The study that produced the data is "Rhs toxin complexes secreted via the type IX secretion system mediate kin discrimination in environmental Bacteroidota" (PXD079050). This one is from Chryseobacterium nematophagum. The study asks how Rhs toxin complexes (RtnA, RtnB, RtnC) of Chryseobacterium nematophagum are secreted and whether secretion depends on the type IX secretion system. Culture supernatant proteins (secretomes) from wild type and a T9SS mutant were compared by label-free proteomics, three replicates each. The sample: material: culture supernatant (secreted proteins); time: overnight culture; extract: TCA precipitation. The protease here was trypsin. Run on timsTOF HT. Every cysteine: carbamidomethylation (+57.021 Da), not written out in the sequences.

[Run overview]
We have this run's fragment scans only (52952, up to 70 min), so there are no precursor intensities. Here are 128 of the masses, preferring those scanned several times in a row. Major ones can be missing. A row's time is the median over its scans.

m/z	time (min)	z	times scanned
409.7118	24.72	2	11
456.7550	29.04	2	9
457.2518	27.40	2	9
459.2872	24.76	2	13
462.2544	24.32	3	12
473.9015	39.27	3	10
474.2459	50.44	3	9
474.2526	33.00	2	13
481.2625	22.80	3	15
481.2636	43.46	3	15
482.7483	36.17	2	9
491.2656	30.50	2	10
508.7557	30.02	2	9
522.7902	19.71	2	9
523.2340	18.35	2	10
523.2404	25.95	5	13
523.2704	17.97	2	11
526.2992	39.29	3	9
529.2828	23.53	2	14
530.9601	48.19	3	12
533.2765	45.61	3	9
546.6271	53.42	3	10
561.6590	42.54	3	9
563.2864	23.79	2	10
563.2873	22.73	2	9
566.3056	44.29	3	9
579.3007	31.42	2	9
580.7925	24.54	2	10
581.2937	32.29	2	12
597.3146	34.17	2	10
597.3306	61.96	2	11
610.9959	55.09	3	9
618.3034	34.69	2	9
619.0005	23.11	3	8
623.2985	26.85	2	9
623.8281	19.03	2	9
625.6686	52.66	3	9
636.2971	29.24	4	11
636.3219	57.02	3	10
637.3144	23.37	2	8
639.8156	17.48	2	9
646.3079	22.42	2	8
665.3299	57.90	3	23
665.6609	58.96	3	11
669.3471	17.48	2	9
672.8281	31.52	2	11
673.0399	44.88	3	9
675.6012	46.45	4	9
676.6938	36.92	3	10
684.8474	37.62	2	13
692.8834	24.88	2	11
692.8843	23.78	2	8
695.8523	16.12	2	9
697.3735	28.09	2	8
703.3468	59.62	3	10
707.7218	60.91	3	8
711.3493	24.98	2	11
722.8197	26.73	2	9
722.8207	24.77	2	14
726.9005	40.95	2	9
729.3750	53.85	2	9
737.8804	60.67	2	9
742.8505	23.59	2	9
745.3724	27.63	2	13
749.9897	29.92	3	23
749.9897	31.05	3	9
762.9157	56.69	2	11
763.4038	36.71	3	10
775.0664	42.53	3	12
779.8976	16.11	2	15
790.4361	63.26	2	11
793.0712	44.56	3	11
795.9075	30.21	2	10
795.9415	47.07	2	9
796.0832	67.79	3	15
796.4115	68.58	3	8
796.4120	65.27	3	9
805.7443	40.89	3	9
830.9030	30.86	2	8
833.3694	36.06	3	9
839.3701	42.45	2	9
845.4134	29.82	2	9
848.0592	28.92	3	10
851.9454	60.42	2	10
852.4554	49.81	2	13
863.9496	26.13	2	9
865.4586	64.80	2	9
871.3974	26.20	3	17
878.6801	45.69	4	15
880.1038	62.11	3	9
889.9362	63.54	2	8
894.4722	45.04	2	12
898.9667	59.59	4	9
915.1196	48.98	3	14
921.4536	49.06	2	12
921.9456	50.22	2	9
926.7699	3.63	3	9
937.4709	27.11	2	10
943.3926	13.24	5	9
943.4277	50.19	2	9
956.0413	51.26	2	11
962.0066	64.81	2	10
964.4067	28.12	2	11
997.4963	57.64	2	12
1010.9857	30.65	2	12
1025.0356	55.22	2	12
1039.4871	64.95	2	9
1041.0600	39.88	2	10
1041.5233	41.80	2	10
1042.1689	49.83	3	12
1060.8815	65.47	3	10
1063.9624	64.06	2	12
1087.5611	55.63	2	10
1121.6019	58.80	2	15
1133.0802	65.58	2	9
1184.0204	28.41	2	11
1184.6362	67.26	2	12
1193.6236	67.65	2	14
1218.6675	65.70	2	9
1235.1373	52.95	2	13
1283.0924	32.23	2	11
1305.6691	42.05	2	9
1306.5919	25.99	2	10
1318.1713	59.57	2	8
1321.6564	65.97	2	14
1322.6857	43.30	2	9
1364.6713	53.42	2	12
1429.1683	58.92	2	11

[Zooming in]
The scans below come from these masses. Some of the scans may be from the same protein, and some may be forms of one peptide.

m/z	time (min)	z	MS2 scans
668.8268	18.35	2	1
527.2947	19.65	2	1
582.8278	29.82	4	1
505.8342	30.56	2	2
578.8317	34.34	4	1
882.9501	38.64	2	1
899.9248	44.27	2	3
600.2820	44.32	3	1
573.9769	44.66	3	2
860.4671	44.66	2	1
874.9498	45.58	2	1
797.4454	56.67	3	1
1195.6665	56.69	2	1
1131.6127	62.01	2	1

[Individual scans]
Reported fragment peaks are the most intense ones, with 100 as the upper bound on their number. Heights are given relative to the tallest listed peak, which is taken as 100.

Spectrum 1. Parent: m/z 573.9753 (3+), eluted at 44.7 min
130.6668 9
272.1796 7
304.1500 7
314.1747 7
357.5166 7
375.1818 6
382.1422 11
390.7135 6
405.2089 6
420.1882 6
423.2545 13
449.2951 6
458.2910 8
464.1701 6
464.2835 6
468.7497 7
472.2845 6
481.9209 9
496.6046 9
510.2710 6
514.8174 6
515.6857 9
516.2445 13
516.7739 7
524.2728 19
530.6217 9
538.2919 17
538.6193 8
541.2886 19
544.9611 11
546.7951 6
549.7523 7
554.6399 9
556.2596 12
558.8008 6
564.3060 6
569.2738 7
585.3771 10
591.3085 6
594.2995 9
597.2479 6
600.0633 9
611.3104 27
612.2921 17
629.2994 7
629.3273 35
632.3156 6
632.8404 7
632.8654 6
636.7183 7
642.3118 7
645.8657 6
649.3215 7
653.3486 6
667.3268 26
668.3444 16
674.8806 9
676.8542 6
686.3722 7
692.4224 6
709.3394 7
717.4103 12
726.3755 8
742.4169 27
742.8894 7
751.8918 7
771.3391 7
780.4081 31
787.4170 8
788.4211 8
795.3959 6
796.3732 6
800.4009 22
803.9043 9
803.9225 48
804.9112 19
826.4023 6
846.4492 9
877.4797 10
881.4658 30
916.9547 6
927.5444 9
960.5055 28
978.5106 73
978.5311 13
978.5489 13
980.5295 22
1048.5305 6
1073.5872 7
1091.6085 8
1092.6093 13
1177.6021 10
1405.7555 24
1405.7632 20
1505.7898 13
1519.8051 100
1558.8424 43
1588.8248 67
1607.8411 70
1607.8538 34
Ion assignments: y(6)^2+ at 390.7135, y(3) at 423.2545, y(4) at 538.2919, internal-PTLED at 556.2596, b(6)-H2O at 611.3104, b(6)-NH3 at 612.2921, b(6) at 629.3273, y(5)-H2O at 649.3215, y(5) at 667.3268, y(11)^2+ at 674.8806, b(7) at 742.4169, y(13)-NH3^2+ at 751.8918, y(6) at 780.4081, b(14)^2+ at 787.4170, y(14)-NH3^2+ at 795.3959, y(14)^2+ at 803.9225, y(7) at 881.4658, y(8)-H2O at 960.5055, y(8) at 978.5106, y(9)-H2O at 1073.5872, y(9) at 1091.6085, y(12) at 1405.7555, y(13) at 1519.8051, y(14)-H2O at 1588.8248
Best candidate: LSNGEKLPTLEDYLK (prob. 99%)
From: Glycerophosphodiester phosphodiesterase (D1632_14830, A0A3M7L9Z6)

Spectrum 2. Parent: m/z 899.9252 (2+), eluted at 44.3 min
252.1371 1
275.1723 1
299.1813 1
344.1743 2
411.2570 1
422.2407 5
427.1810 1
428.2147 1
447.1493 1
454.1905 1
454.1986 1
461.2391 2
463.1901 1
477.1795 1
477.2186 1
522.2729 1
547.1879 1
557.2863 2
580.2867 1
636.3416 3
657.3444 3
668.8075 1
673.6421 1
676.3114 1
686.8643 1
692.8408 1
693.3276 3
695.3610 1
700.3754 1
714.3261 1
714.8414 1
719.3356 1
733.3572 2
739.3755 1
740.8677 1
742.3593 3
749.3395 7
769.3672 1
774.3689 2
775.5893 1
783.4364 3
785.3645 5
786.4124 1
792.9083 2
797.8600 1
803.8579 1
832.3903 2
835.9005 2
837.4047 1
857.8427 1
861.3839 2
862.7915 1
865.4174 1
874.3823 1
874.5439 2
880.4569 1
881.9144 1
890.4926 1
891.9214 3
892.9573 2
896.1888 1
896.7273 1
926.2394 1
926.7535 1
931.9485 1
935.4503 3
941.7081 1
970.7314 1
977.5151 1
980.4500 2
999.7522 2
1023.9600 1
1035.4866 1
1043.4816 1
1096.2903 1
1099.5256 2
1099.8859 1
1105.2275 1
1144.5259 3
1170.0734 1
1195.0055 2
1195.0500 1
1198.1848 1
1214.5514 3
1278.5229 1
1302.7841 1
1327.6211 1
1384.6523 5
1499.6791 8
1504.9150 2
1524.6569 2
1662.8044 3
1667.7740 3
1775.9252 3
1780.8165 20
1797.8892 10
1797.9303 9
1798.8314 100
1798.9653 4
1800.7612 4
Ion assignments: y(2) at 275.1723, y(3) at 422.2407, b(5)-H2O at 454.1905, y(5) at 636.3416, y(11)^2+ at 692.8408, y(8) at 1099.5256, y(9) at 1214.5514, b(11) at 1278.5229, y(10) at 1327.6211, y(11) at 1384.6523, y(12) at 1499.6791, b(13) at 1524.6569, p at 1798.8314
Best candidate: EGLDGLDYHYDVFQK (prob. 90%)
From: Glycerophosphodiester phosphodiesterase (D1632_14830, A0A3M7L9Z6)

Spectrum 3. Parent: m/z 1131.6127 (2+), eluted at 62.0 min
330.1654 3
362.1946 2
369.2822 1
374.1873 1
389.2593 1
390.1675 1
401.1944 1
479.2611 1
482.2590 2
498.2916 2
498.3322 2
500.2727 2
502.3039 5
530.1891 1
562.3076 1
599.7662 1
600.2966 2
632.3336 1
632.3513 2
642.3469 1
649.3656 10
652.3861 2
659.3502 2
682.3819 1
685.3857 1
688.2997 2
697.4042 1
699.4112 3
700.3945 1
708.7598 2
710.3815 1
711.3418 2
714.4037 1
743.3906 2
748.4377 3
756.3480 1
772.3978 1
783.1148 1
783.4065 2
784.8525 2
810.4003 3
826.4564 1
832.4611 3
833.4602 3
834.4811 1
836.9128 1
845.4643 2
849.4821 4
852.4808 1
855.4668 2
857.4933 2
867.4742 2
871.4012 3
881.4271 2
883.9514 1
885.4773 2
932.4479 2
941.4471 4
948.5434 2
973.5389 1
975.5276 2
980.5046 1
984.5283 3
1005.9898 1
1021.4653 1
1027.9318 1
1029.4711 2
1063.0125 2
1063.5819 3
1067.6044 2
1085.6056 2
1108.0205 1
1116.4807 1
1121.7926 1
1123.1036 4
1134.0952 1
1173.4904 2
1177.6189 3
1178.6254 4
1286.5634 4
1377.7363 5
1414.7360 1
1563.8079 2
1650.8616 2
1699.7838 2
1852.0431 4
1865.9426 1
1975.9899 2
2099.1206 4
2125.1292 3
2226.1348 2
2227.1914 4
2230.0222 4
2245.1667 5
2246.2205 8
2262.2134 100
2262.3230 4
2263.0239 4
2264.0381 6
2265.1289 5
Ion assignments: b(5) at 498.3322, y(4) at 502.3039, y(5)-NH3 at 632.3336, y(5) at 649.3656, b(7)-NH3 at 682.3819, b(7) at 699.4112, y(6) at 748.4377, y(7)-NH3 at 832.4611, y(7) at 849.4821, a(8) at 857.4933, b(8)-H2O at 867.4742, b(8) at 885.4773, y(8) at 948.5434, y(9) at 1063.5819, b(10)-H2O at 1067.6044, b(10) at 1085.6056, p-NH3^2+ at 1123.1036, y(10) at 1177.6189, y(10) isotope at 1178.6254, y(12) at 1377.7363, y(13) at 1563.8079, y(14) at 1650.8616, y(16) at 1865.9426, b(19)-NH3 at 2099.1206, p at 2262.2134
Best candidate: LGLITNSWTVNDVTVFNQLK (prob. 99%)
From: Glycerophosphodiester phosphodiesterase (D1632_14830, A0A3M7L9Z6)

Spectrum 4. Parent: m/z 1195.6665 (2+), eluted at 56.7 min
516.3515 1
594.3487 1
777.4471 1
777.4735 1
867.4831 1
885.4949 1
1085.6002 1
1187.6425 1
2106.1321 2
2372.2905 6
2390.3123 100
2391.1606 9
Against scan 3, the neutral mass is about 128.11 Da heavier. The peaks in common include scan 3's b(8) and b(10). Shifted by that mass: scan 3's y(5) to 777.4735 (y(6) here).
Ion assignments: y(4) at 516.3515, y(6) at 777.4735, b(8)-H2O at 867.4831, b(8) at 885.4949, b(10) at 1085.6002, p at 2390.3123
Best candidate: LGLITNSWTVNDVTVFNQLKK (prob. 60%)
From: Glycerophosphodiester phosphodiesterase (D1632_14830, A0A3M7L9Z6), if the peptide is right

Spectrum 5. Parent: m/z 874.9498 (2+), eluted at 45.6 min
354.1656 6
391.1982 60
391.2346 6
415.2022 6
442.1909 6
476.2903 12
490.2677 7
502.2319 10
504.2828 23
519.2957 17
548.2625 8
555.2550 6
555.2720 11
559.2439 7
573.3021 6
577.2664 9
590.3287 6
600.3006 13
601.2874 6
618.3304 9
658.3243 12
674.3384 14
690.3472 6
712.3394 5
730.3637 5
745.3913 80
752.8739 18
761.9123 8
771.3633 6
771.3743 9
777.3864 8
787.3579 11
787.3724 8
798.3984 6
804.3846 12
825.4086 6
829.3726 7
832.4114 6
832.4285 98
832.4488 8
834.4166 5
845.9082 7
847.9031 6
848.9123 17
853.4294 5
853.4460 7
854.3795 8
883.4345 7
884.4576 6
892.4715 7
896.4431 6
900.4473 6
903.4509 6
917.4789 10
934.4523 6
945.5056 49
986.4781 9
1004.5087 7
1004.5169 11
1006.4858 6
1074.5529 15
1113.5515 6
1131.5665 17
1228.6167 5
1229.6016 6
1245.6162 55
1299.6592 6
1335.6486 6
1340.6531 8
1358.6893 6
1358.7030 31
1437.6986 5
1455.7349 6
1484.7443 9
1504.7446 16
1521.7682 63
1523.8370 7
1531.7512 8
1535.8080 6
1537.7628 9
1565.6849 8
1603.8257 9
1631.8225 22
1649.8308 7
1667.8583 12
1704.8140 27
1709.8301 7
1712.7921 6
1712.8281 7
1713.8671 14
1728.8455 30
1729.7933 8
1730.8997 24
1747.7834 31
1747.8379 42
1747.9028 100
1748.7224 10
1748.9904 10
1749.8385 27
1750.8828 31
Ion assignments: b(3) at 391.1982, y(3) at 391.2346, internal-SPEQ at 442.1909, a(4) at 476.2903, internal-EQIM at 502.2319, b(4) at 504.2828, y(4) at 519.2957, a(5) at 590.3287, b(5)-NH3 at 601.2874, b(5) at 618.3304, b(6)-NH3 at 658.3243, y(6) at 745.3913, y(13)-NH3^2+ at 752.8739, b(7)-NH3 at 787.3579, b(7) at 804.3846, y(14)^2+ at 825.4086, y(7) at 832.4285, b(8)-NH3 at 900.4473, b(8) at 917.4789, y(8) at 945.5056, b(9)-H2O at 986.4781, b(9) at 1004.5087, y(9) at 1074.5529, y(10)-H2O at 1113.5515, y(10) at 1131.5665, y(11) at 1245.6162, b(12)-H2O at 1340.6531, y(12) at 1358.7030, y(13)-NH3 at 1504.7446, y(13) at 1521.7682, y(14)-H2O at 1631.8225, y(14) at 1649.8308
Best candidate: VQYLNGELSPEQIMK (prob. 99%)
From: Glycerophosphodiester phosphodiesterase (D1632_14830, A0A3M7L9Z6)

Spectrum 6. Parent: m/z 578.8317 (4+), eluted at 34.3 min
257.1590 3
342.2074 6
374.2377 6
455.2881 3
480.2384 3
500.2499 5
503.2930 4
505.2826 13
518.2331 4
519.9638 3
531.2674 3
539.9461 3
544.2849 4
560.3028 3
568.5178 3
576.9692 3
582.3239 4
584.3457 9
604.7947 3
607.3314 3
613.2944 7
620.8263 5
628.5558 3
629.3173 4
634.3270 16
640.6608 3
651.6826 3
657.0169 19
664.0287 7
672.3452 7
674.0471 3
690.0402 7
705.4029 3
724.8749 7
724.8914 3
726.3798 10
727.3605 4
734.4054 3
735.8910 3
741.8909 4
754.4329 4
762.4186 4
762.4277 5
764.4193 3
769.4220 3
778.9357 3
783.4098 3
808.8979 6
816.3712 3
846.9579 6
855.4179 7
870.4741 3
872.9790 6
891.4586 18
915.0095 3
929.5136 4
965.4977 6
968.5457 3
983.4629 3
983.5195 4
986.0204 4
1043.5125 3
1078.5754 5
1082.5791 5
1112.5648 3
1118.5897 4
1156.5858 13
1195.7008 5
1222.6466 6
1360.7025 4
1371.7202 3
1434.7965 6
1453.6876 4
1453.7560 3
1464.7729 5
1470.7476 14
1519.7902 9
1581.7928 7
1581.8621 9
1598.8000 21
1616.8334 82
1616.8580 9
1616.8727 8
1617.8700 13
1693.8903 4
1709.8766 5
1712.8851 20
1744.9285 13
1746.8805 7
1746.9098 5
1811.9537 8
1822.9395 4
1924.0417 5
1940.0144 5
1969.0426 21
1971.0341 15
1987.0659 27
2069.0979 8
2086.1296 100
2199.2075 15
Ion assignments: y(3) at 374.2377, b(4) at 455.2881, y(4) at 505.2826, internal-EKEM at 518.2331, y(15)^3+ at 582.3239, internal-PAKSDN at 613.2944, y(5) at 634.3270, y(12)^2+ at 724.8749, y(6) at 762.4186, y(15)^2+ at 872.9790, y(7) at 891.4586, y(16)^2+ at 929.5136, y(9) at 1118.5897, y(13) at 1519.7902, y(14)-H2O at 1598.8000, y(14) at 1616.8334, y(15) at 1744.9285, y(17)-H2O at 1969.0426, y(17) at 1987.0659, y(18)-NH3 at 2069.0979, y(18) at 2086.1296, y(19) at 2199.2075
Best candidate: LIVEIKPAKSDNLEKEMVQK (prob. 99%)
From: Glycerophosphodiester phosphodiesterase (D1632_14830, A0A3M7L9Z6)

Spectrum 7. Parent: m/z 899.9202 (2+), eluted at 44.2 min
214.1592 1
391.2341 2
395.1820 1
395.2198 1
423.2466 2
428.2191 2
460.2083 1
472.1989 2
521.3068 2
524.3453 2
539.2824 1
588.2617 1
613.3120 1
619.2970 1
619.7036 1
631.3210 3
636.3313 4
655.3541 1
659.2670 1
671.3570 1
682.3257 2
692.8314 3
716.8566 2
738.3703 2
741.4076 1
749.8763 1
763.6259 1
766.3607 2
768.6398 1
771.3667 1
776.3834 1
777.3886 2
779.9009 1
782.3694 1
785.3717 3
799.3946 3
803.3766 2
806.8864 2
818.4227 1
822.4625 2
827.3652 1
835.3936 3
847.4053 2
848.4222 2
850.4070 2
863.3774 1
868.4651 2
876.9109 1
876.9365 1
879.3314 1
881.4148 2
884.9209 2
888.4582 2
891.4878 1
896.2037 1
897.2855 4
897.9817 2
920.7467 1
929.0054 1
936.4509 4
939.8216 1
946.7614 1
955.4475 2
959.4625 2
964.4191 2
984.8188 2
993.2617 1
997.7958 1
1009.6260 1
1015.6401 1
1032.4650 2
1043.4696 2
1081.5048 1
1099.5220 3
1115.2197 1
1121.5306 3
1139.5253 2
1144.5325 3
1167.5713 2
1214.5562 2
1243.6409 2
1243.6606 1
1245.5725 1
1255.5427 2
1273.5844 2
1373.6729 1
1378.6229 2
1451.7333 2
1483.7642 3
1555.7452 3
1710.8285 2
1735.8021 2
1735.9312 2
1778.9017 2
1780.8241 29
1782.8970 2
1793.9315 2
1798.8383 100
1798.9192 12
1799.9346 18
Same precursor as scan 2 and at about the same time. Recurring here: scan 2's y(5), y(8), y(9) and y(11)^2+.
Ion assignments: b(5) at 472.1989, y(4) at 521.3068, y(5)-NH3 at 619.2970, y(5) at 636.3313, y(11)^2+ at 692.8314, y(6)-NH3 at 782.3694, y(6) at 799.3946, y(13)^2+ at 806.8864, y(14)^2+ at 835.3936, b(8) at 863.3774, y(7) at 936.4509, y(8)-H2O at 1081.5048, y(8) at 1099.5220, y(9) at 1214.5562
Best candidate: EGLDGLDYHYDVFQK (prob. 90%)
From: Glycerophosphodiester phosphodiesterase (D1632_14830, A0A3M7L9Z6)

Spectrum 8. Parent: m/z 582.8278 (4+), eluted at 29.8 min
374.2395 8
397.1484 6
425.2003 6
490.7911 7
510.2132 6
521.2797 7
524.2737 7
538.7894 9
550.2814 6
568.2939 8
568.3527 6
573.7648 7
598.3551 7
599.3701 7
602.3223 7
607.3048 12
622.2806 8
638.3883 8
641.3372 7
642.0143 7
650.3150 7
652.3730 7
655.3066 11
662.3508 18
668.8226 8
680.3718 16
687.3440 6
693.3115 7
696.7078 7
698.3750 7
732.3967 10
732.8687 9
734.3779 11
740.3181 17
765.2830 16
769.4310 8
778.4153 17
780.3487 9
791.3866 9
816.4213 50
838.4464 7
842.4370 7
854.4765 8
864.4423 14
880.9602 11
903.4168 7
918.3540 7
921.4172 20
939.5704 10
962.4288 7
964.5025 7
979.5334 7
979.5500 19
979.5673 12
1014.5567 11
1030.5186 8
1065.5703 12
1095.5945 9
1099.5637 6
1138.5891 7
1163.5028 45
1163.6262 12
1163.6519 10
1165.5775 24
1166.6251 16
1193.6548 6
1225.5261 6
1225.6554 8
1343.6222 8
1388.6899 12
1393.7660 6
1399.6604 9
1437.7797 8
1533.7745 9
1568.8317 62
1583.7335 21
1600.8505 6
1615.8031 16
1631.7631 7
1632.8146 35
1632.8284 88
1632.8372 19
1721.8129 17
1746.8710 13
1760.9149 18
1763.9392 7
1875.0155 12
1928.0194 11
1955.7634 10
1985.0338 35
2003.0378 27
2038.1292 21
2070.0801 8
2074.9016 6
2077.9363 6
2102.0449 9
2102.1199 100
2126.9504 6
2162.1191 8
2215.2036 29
Compared with scan 6, this peptide measures about 15.98 Da heavier. The peaks in common include that scan's y(3). Shifted by that mass, divided by the ion's charge: that scan's y(4) to 521.2797, y(5) to 650.3150, y(6) to 778.4153, y(12)^2+ to 732.8687, y(14) to 1632.8284.
Ion assignments: y(3) at 374.2395, y(4) at 521.2797, y(5) at 650.3150, y(11)^2+ at 668.8226, y(12)^2+ at 732.8687, y(6) at 778.4153, y(15)^2+ at 880.9602, y(14)-CH4SO at 1568.8317, y(14)-NH3 at 1615.8031, y(14) at 1632.8284, y(15) at 1760.9149, y(17)-H2O at 1985.0338, y(17) at 2003.0378, y(18) at 2102.1199, y(19) at 2215.2036
Best candidate: LIVEIKPAKSDNLEKEM[+15.9949]VQK (prob. 99%)
From: Glycerophosphodiester phosphodiesterase (D1632_14830, A0A3M7L9Z6)

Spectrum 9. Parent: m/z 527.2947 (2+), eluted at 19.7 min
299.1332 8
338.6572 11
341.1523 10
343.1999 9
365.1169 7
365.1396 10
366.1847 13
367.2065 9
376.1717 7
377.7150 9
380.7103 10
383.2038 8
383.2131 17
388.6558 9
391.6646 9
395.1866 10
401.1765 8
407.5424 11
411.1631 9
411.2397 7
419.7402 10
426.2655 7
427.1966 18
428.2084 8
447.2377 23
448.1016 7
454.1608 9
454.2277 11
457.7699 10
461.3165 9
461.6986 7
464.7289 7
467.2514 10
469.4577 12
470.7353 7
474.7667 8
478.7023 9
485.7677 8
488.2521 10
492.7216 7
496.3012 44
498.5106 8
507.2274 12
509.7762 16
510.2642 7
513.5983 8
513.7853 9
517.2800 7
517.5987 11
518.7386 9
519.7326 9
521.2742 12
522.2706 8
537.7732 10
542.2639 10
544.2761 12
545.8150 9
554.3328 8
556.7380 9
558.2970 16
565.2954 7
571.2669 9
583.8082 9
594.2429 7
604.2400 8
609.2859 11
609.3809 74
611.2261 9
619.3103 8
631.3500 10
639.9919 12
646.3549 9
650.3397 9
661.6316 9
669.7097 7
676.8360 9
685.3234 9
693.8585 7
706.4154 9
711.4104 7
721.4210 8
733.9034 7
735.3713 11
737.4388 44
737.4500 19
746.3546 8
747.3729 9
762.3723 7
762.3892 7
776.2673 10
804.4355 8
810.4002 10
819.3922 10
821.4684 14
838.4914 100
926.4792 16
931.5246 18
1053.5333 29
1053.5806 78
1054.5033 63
Ion assignments: b(3)-H2O at 299.1332, y(3)-NH3 at 366.1847, y(3) at 383.2131, y(7)-NH3^2+ at 411.2397, y(7)^2+ at 419.7402, b(4)-H2O at 427.1966, y(8)-H2O^2+ at 474.7667, y(4) at 496.3012, b(5) at 558.2970, y(5) at 609.3809, y(6) at 737.4388, y(7)-NH3 at 821.4684, y(7) at 838.4914, p at 1053.5806
Best candidate: SQTQIIAHR (prob. 99%)
From: Glycerophosphodiester phosphodiesterase (D1632_14830, A0A3M7L9Z6)

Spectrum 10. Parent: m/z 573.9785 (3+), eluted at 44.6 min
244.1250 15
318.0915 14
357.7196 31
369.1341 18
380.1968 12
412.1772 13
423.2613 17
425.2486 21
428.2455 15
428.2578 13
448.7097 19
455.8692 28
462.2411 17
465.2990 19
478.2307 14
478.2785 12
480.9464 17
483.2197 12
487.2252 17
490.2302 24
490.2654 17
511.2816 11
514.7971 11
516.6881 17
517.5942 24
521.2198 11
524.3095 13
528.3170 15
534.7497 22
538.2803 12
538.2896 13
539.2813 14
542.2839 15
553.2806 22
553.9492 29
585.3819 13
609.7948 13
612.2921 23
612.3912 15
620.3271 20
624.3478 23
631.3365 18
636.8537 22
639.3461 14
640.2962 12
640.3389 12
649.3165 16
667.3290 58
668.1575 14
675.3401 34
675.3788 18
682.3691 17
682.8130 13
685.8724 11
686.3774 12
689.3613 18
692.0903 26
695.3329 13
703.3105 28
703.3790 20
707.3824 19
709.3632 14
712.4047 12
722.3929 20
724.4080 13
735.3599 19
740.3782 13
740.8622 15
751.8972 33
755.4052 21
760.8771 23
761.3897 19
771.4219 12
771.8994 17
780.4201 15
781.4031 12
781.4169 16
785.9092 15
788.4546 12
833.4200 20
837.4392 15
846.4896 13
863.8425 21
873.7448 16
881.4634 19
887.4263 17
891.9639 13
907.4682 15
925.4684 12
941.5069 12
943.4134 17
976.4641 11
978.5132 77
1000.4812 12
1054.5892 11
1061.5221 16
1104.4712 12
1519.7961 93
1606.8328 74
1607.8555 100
The same precursor as scan 1 and at about the same time. The peaks in common include scan 1's y(3), y(4), y(5), y(6), y(7), y(8) and y(13).
Ion assignments: y(3) at 423.2613, b(9)-NH3^2+ at 462.2411, b(5)-H2O at 483.2197, y(4) at 538.2896, b(6)-NH3 at 612.2921, b(12)-H2O^2+ at 640.3389, y(5)-H2O at 649.3165, y(5) at 667.3290, y(12)^2+ at 703.3790, b(7)-H2O at 724.4080, y(13)-NH3^2+ at 751.8972, y(6) at 780.4201, y(7) at 881.4634, y(8) at 978.5132, y(13) at 1519.7961, y(14) at 1606.8328
Best candidate: LSNGEKLPTLEDYLK (prob. 99%)
From: Glycerophosphodiester phosphodiesterase (D1632_14830, A0A3M7L9Z6)

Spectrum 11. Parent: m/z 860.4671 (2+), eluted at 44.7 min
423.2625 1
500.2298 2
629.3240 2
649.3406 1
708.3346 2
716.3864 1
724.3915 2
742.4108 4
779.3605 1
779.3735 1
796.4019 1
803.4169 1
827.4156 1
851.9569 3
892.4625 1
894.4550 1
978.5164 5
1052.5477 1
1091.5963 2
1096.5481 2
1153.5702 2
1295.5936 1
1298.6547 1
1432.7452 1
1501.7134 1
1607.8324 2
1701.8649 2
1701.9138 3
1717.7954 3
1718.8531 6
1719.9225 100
The same neutral mass as scan 1, at another charge and at about the same time. Shared peaks include scan 1's b(6), b(7), y(3), y(8) and y(9).
Ion assignments: y(3) at 423.2625, b(6) at 629.3240, b(12)^2+ at 649.3406, b(7)-H2O at 724.3915, b(7) at 742.4108, p-NH3^2+ at 851.9569, y(8) at 978.5164, y(9) at 1091.5963, p at 1719.9225
Best candidate: LSNGEKLPTLEDYLK (prob. 60%)
From: Glycerophosphodiester phosphodiesterase (D1632_14830, A0A3M7L9Z6), if the peptide is right

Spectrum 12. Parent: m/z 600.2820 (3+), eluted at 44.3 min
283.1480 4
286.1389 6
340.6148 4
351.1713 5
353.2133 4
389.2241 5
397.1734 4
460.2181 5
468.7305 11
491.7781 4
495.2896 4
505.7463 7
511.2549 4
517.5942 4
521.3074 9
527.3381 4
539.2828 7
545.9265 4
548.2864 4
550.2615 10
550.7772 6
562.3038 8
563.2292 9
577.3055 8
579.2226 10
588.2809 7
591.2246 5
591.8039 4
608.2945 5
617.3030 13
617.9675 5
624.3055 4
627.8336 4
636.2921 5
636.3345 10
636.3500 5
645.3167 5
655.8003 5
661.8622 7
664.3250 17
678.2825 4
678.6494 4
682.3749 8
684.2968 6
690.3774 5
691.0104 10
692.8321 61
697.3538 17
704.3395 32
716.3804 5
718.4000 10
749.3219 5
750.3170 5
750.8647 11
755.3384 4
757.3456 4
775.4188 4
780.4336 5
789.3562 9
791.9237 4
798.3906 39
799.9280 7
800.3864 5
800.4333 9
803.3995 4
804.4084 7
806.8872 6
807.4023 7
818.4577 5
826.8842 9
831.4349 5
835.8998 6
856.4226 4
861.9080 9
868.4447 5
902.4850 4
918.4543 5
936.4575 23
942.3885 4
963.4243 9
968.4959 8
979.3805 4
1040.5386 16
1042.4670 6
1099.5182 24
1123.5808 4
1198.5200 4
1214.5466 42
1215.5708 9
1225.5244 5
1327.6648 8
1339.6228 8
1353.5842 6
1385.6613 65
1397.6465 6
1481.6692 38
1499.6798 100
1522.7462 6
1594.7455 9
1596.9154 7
The same neutral mass as scan 7, in a different charge state and at about the same time. Shared peaks include that scan's y(4), y(5), y(7), y(8), y(9), y(11)^2+ and y(13)^2+.
Ion assignments: internal-GLD at 286.1389, b(4)-H2O at 397.1734, y(7)-NH3^2+ at 460.2181, y(7)^2+ at 468.7305, y(4) at 521.3074, y(8)^2+ at 550.2615, internal-DYHY at 579.2226, y(5) at 636.3345, y(10)-NH3^2+ at 655.8003, y(10)^2+ at 664.3250, y(11)^2+ at 692.8321, y(13)^2+ at 806.8872, y(14)-NH3^2+ at 826.8842, y(7)-H2O at 918.4543, y(7) at 936.4575, y(8) at 1099.5182, y(9) at 1214.5466, y(12)-H2O at 1481.6692, y(12) at 1499.6798, y(13)-H2O at 1594.7455
Best candidate: EGLDGLDYHYDVFQK (prob. 99%)
From: Glycerophosphodiester phosphodiesterase (D1632_14830, A0A3M7L9Z6)

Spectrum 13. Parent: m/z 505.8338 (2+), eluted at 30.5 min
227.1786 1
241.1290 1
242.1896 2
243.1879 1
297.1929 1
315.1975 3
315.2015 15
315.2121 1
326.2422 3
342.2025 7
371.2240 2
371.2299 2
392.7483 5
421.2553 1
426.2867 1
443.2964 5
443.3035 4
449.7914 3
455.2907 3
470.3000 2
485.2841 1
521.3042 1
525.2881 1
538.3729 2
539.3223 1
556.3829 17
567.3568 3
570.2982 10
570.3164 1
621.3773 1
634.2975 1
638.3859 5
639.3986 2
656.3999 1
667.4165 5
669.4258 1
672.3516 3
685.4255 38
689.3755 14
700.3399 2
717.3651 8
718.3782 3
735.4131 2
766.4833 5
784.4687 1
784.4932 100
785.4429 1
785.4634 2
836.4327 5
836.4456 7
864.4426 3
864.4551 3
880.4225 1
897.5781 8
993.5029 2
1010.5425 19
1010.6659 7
Relative to scan 6, this peptide measures about 1301.64 Da lighter. Recurring here: scan 6's b(4). Shifted by that mass: that scan's y(17) to 685.4255 (y(6) here), y(18) to 784.4932 (y(7) here), y(19) to 897.5781 (y(8) here).
Ion assignments: b(2) at 227.1786, y(3)-H2O at 297.1929, y(3) at 315.2015, b(3) at 326.2422, internal-IVE at 342.2025, internal-EIK at 371.2299, y(7)^2+ at 392.7483, y(4) at 443.2964, b(4) at 455.2907, internal-VEIK at 470.3000, y(5) at 556.3829, y(6)-H2O at 667.4165, y(6) at 685.4255, y(7)-H2O at 766.4833, y(7) at 784.4932, y(8) at 897.5781, p at 1010.6659
Best candidate: LIVEIKPAK (prob. 99%)
From: Glycerophosphodiester phosphodiesterase (D1632_14830, A0A3M7L9Z6)

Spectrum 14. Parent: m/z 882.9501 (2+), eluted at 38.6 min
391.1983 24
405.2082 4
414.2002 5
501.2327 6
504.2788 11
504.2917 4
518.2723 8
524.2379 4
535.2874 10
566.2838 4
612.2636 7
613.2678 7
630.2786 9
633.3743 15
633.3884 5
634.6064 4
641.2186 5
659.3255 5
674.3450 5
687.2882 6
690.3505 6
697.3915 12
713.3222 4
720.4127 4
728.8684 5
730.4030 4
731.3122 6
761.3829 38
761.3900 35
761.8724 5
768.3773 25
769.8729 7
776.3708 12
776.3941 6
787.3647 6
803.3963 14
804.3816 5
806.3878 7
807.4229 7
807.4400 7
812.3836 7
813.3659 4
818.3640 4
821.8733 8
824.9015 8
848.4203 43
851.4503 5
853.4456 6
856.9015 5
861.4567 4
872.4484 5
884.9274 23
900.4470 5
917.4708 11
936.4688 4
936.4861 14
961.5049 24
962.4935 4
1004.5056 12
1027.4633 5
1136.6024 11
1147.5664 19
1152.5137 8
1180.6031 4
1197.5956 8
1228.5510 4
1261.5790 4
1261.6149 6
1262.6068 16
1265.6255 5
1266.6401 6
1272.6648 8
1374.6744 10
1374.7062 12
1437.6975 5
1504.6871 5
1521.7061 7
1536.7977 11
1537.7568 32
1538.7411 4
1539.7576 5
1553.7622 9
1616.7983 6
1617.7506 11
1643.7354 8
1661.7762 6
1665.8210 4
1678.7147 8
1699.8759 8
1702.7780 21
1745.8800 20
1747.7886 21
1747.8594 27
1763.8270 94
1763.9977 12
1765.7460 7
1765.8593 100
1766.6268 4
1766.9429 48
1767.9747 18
Relative to scan 5, the neutral mass is about 16.00 Da heavier. The peaks in common include scan 5's b(3), b(4), b(7), b(8) and b(9). Moved by the same mass: scan 5's y(4) to 535.2874, y(6) to 761.3829, y(7) to 848.4203, y(8) to 961.5049, y(10) to 1147.5664.
Ion assignments: b(3) at 391.1983, internal-LNGE at 414.2002, b(4) at 504.2788, y(4)-NH3 at 518.2723, y(4) at 535.2874, y(6)-CH4SO at 697.3915, y(6) at 761.3829, a(7) at 776.3941, b(7)-NH3 at 787.3647, b(7) at 804.3816, y(14)-NH3^2+ at 824.9015, y(7) at 848.4203, b(8)-NH3 at 900.4470, b(8) at 917.4708, y(8) at 961.5049, b(9) at 1004.5056, y(10) at 1147.5664, y(11) at 1261.6149, y(12) at 1374.7062, y(13) at 1537.7568, y(14) at 1665.8210
Best candidate: VQYLNGELSPEQIM[+15.9949]K (prob. 99%)
From: Glycerophosphodiester phosphodiesterase (D1632_14830, A0A3M7L9Z6)

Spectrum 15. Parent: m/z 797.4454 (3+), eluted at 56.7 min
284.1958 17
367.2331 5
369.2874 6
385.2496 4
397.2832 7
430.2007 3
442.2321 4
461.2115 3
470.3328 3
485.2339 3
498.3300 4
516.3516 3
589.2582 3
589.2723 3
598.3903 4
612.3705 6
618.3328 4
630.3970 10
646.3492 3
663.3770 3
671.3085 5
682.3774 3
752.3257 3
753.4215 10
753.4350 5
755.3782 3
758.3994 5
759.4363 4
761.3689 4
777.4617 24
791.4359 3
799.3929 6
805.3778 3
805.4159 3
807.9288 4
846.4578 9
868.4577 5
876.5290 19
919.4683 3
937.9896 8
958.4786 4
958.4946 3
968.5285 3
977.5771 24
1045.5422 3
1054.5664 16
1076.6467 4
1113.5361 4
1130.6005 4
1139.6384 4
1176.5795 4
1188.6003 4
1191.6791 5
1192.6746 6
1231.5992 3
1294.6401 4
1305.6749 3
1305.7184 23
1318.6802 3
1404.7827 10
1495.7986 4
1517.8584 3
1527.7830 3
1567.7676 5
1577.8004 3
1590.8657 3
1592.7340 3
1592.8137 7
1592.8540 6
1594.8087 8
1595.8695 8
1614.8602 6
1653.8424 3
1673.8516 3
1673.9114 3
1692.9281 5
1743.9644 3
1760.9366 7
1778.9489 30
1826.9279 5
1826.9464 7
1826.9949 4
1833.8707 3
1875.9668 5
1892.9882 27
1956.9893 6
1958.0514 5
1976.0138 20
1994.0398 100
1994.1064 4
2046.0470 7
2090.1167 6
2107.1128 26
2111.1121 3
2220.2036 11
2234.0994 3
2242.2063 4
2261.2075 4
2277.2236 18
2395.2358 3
Relative to scan 3, this peptide measures about 128.10 Da heavier. Recurring here: scan 3's b(5). Shifted by that mass: scan 3's y(4) to 630.3970 (y(5) here), y(5) to 777.4617 (y(6) here), y(6) to 876.5290 (y(7) here), y(7) to 977.5771 (y(8) here), y(8) to 1076.6467 (y(9) here).
Ion assignments: b(3) at 284.1958, a(4) at 369.2874, b(4) at 397.2832, a(5) at 470.3328, b(5) at 498.3300, y(4) at 516.3516, b(6) at 612.3705, y(5) at 630.3970, b(7)-NH3 at 682.3774, y(13)^2+ at 753.4215, y(6) at 777.4617, p-H2O^3+ at 791.4359, y(14)^2+ at 846.4578, b(8)-NH3 at 868.4577, y(7) at 876.5290, y(16)-H2O^2+ at 937.9896, b(9)-H2O at 968.5285, y(8) at 977.5771, y(18)-NH3^2+ at 1045.5422, y(9) at 1076.6467, y(20)-NH3^2+ at 1130.6005, y(10) at 1191.6791, y(10) isotope at 1192.6746, y(11) at 1305.7184, y(12) at 1404.7827, y(14)-H2O at 1673.9114, b(16) at 1760.9366, y(15) at 1778.9489, y(16)-NH3 at 1875.9668, y(16) at 1892.9882, y(17)-H2O at 1976.0138, y(17) at 1994.0398, y(18)-NH3 at 2090.1167, y(18) at 2107.1128, y(19) at 2220.2036, y(20) at 2277.2236
Best candidate: LGLITNSWTVNDVTVFNQLKK (prob. 99%)
From: Glycerophosphodiester phosphodiesterase (D1632_14830, A0A3M7L9Z6)

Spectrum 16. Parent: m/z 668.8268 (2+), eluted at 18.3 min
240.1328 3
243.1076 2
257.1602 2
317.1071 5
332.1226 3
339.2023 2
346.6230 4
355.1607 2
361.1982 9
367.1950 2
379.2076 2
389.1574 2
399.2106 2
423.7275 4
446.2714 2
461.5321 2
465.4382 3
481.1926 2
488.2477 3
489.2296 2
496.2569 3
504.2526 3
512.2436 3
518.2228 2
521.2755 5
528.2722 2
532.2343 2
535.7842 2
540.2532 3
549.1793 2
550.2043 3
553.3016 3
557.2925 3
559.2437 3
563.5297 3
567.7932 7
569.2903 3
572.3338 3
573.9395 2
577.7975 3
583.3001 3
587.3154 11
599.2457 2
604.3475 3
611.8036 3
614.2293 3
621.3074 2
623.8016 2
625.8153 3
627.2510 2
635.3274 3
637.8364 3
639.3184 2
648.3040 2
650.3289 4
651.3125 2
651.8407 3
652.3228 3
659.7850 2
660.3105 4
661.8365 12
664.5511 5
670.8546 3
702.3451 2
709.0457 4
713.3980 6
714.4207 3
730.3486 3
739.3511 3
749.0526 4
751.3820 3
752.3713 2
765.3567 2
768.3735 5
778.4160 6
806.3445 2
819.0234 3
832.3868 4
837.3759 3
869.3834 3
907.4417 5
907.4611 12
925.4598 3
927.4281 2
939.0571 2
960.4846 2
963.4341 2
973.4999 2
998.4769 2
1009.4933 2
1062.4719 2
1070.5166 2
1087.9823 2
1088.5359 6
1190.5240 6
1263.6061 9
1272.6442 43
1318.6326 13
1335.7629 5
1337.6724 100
Relative to scan 8, this peptide measures about 991.64 Da lighter. Recurring here: that scan's y(4), y(5) and y(6).
Ion assignments: y(2)-H2O at 257.1602, b(3) at 317.1071, y(4)-NH3 at 504.2526, y(4) at 521.2755, b(5) at 559.2437, y(9)^2+ at 567.7932, y(5) at 650.3289, p-NH3^2+ at 660.3105, y(6) at 778.4160, y(7) at 907.4611, b(9)-CH4SO at 998.4769, b(9) at 1062.4719, b(10) at 1190.5240
Best candidate: SDNLEKEM[+15.9949]VQK (prob. 90%)
From: Glycerophosphodiester phosphodiesterase (D1632_14830, A0A3M7L9Z6)
Looks chimeric with: HIQKEDVPSER/2 at m/z 669.35, with b(3) at 379.2076, y(4) at 488.2477, y(5) at 587.3154, y(6) at 702.3451

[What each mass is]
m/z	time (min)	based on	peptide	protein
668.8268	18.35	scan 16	SDNLEKEM[+15.9949]VQK	Glycerophosphodiester phosphodiesterase (A0A3M7L9Z6)
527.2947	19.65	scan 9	SQTQIIAHR	Glycerophosphodiester phosphodiesterase (A0A3M7L9Z6)
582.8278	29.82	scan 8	LIVEIKPAKSDNLEKEM[+15.9949]VQK	Glycerophosphodiester phosphodiesterase (A0A3M7L9Z6)
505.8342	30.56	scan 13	LIVEIKPAK	Glycerophosphodiester phosphodiesterase (A0A3M7L9Z6)
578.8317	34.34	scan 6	LIVEIKPAKSDNLEKEMVQK	Glycerophosphodiester phosphodiesterase (A0A3M7L9Z6)
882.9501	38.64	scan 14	VQYLNGELSPEQIM[+15.9949]K	Glycerophosphodiester phosphodiesterase (A0A3M7L9Z6)
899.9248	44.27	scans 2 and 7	EGLDGLDYHYDVFQK	Glycerophosphodiester phosphodiesterase (A0A3M7L9Z6)
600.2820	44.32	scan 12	EGLDGLDYHYDVFQK	Glycerophosphodiester phosphodiesterase (A0A3M7L9Z6)
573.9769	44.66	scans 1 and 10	LSNGEKLPTLEDYLK	Glycerophosphodiester phosphodiesterase (A0A3M7L9Z6)
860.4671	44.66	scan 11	LSNGEKLPTLEDYLK (uncertain)	Glycerophosphodiester phosphodiesterase (A0A3M7L9Z6), if the peptide is right
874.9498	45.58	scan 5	VQYLNGELSPEQIMK	Glycerophosphodiester phosphodiesterase (A0A3M7L9Z6)
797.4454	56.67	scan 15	LGLITNSWTVNDVTVFNQLKK	Glycerophosphodiester phosphodiesterase (A0A3M7L9Z6)
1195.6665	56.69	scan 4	LGLITNSWTVNDVTVFNQLKK (uncertain)	Glycerophosphodiester phosphodiesterase (A0A3M7L9Z6), if the peptide is right
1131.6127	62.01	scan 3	LGLITNSWTVNDVTVFNQLK	Glycerophosphodiester phosphodiesterase (A0A3M7L9Z6)

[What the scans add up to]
- Scans 1, 2, 3, 5, 6, 7, 8, 9, 10, 12, 13, 14, 15 and 16: 9 peptides of Glycerophosphodiester phosphodiesterase (D1632_14830, A0A3M7L9Z6). These scans cover residues 18-26, 92-106, 116-135, 171-200 and 211-231 of its 248 residues. Scans 4 and 11 may belong here too.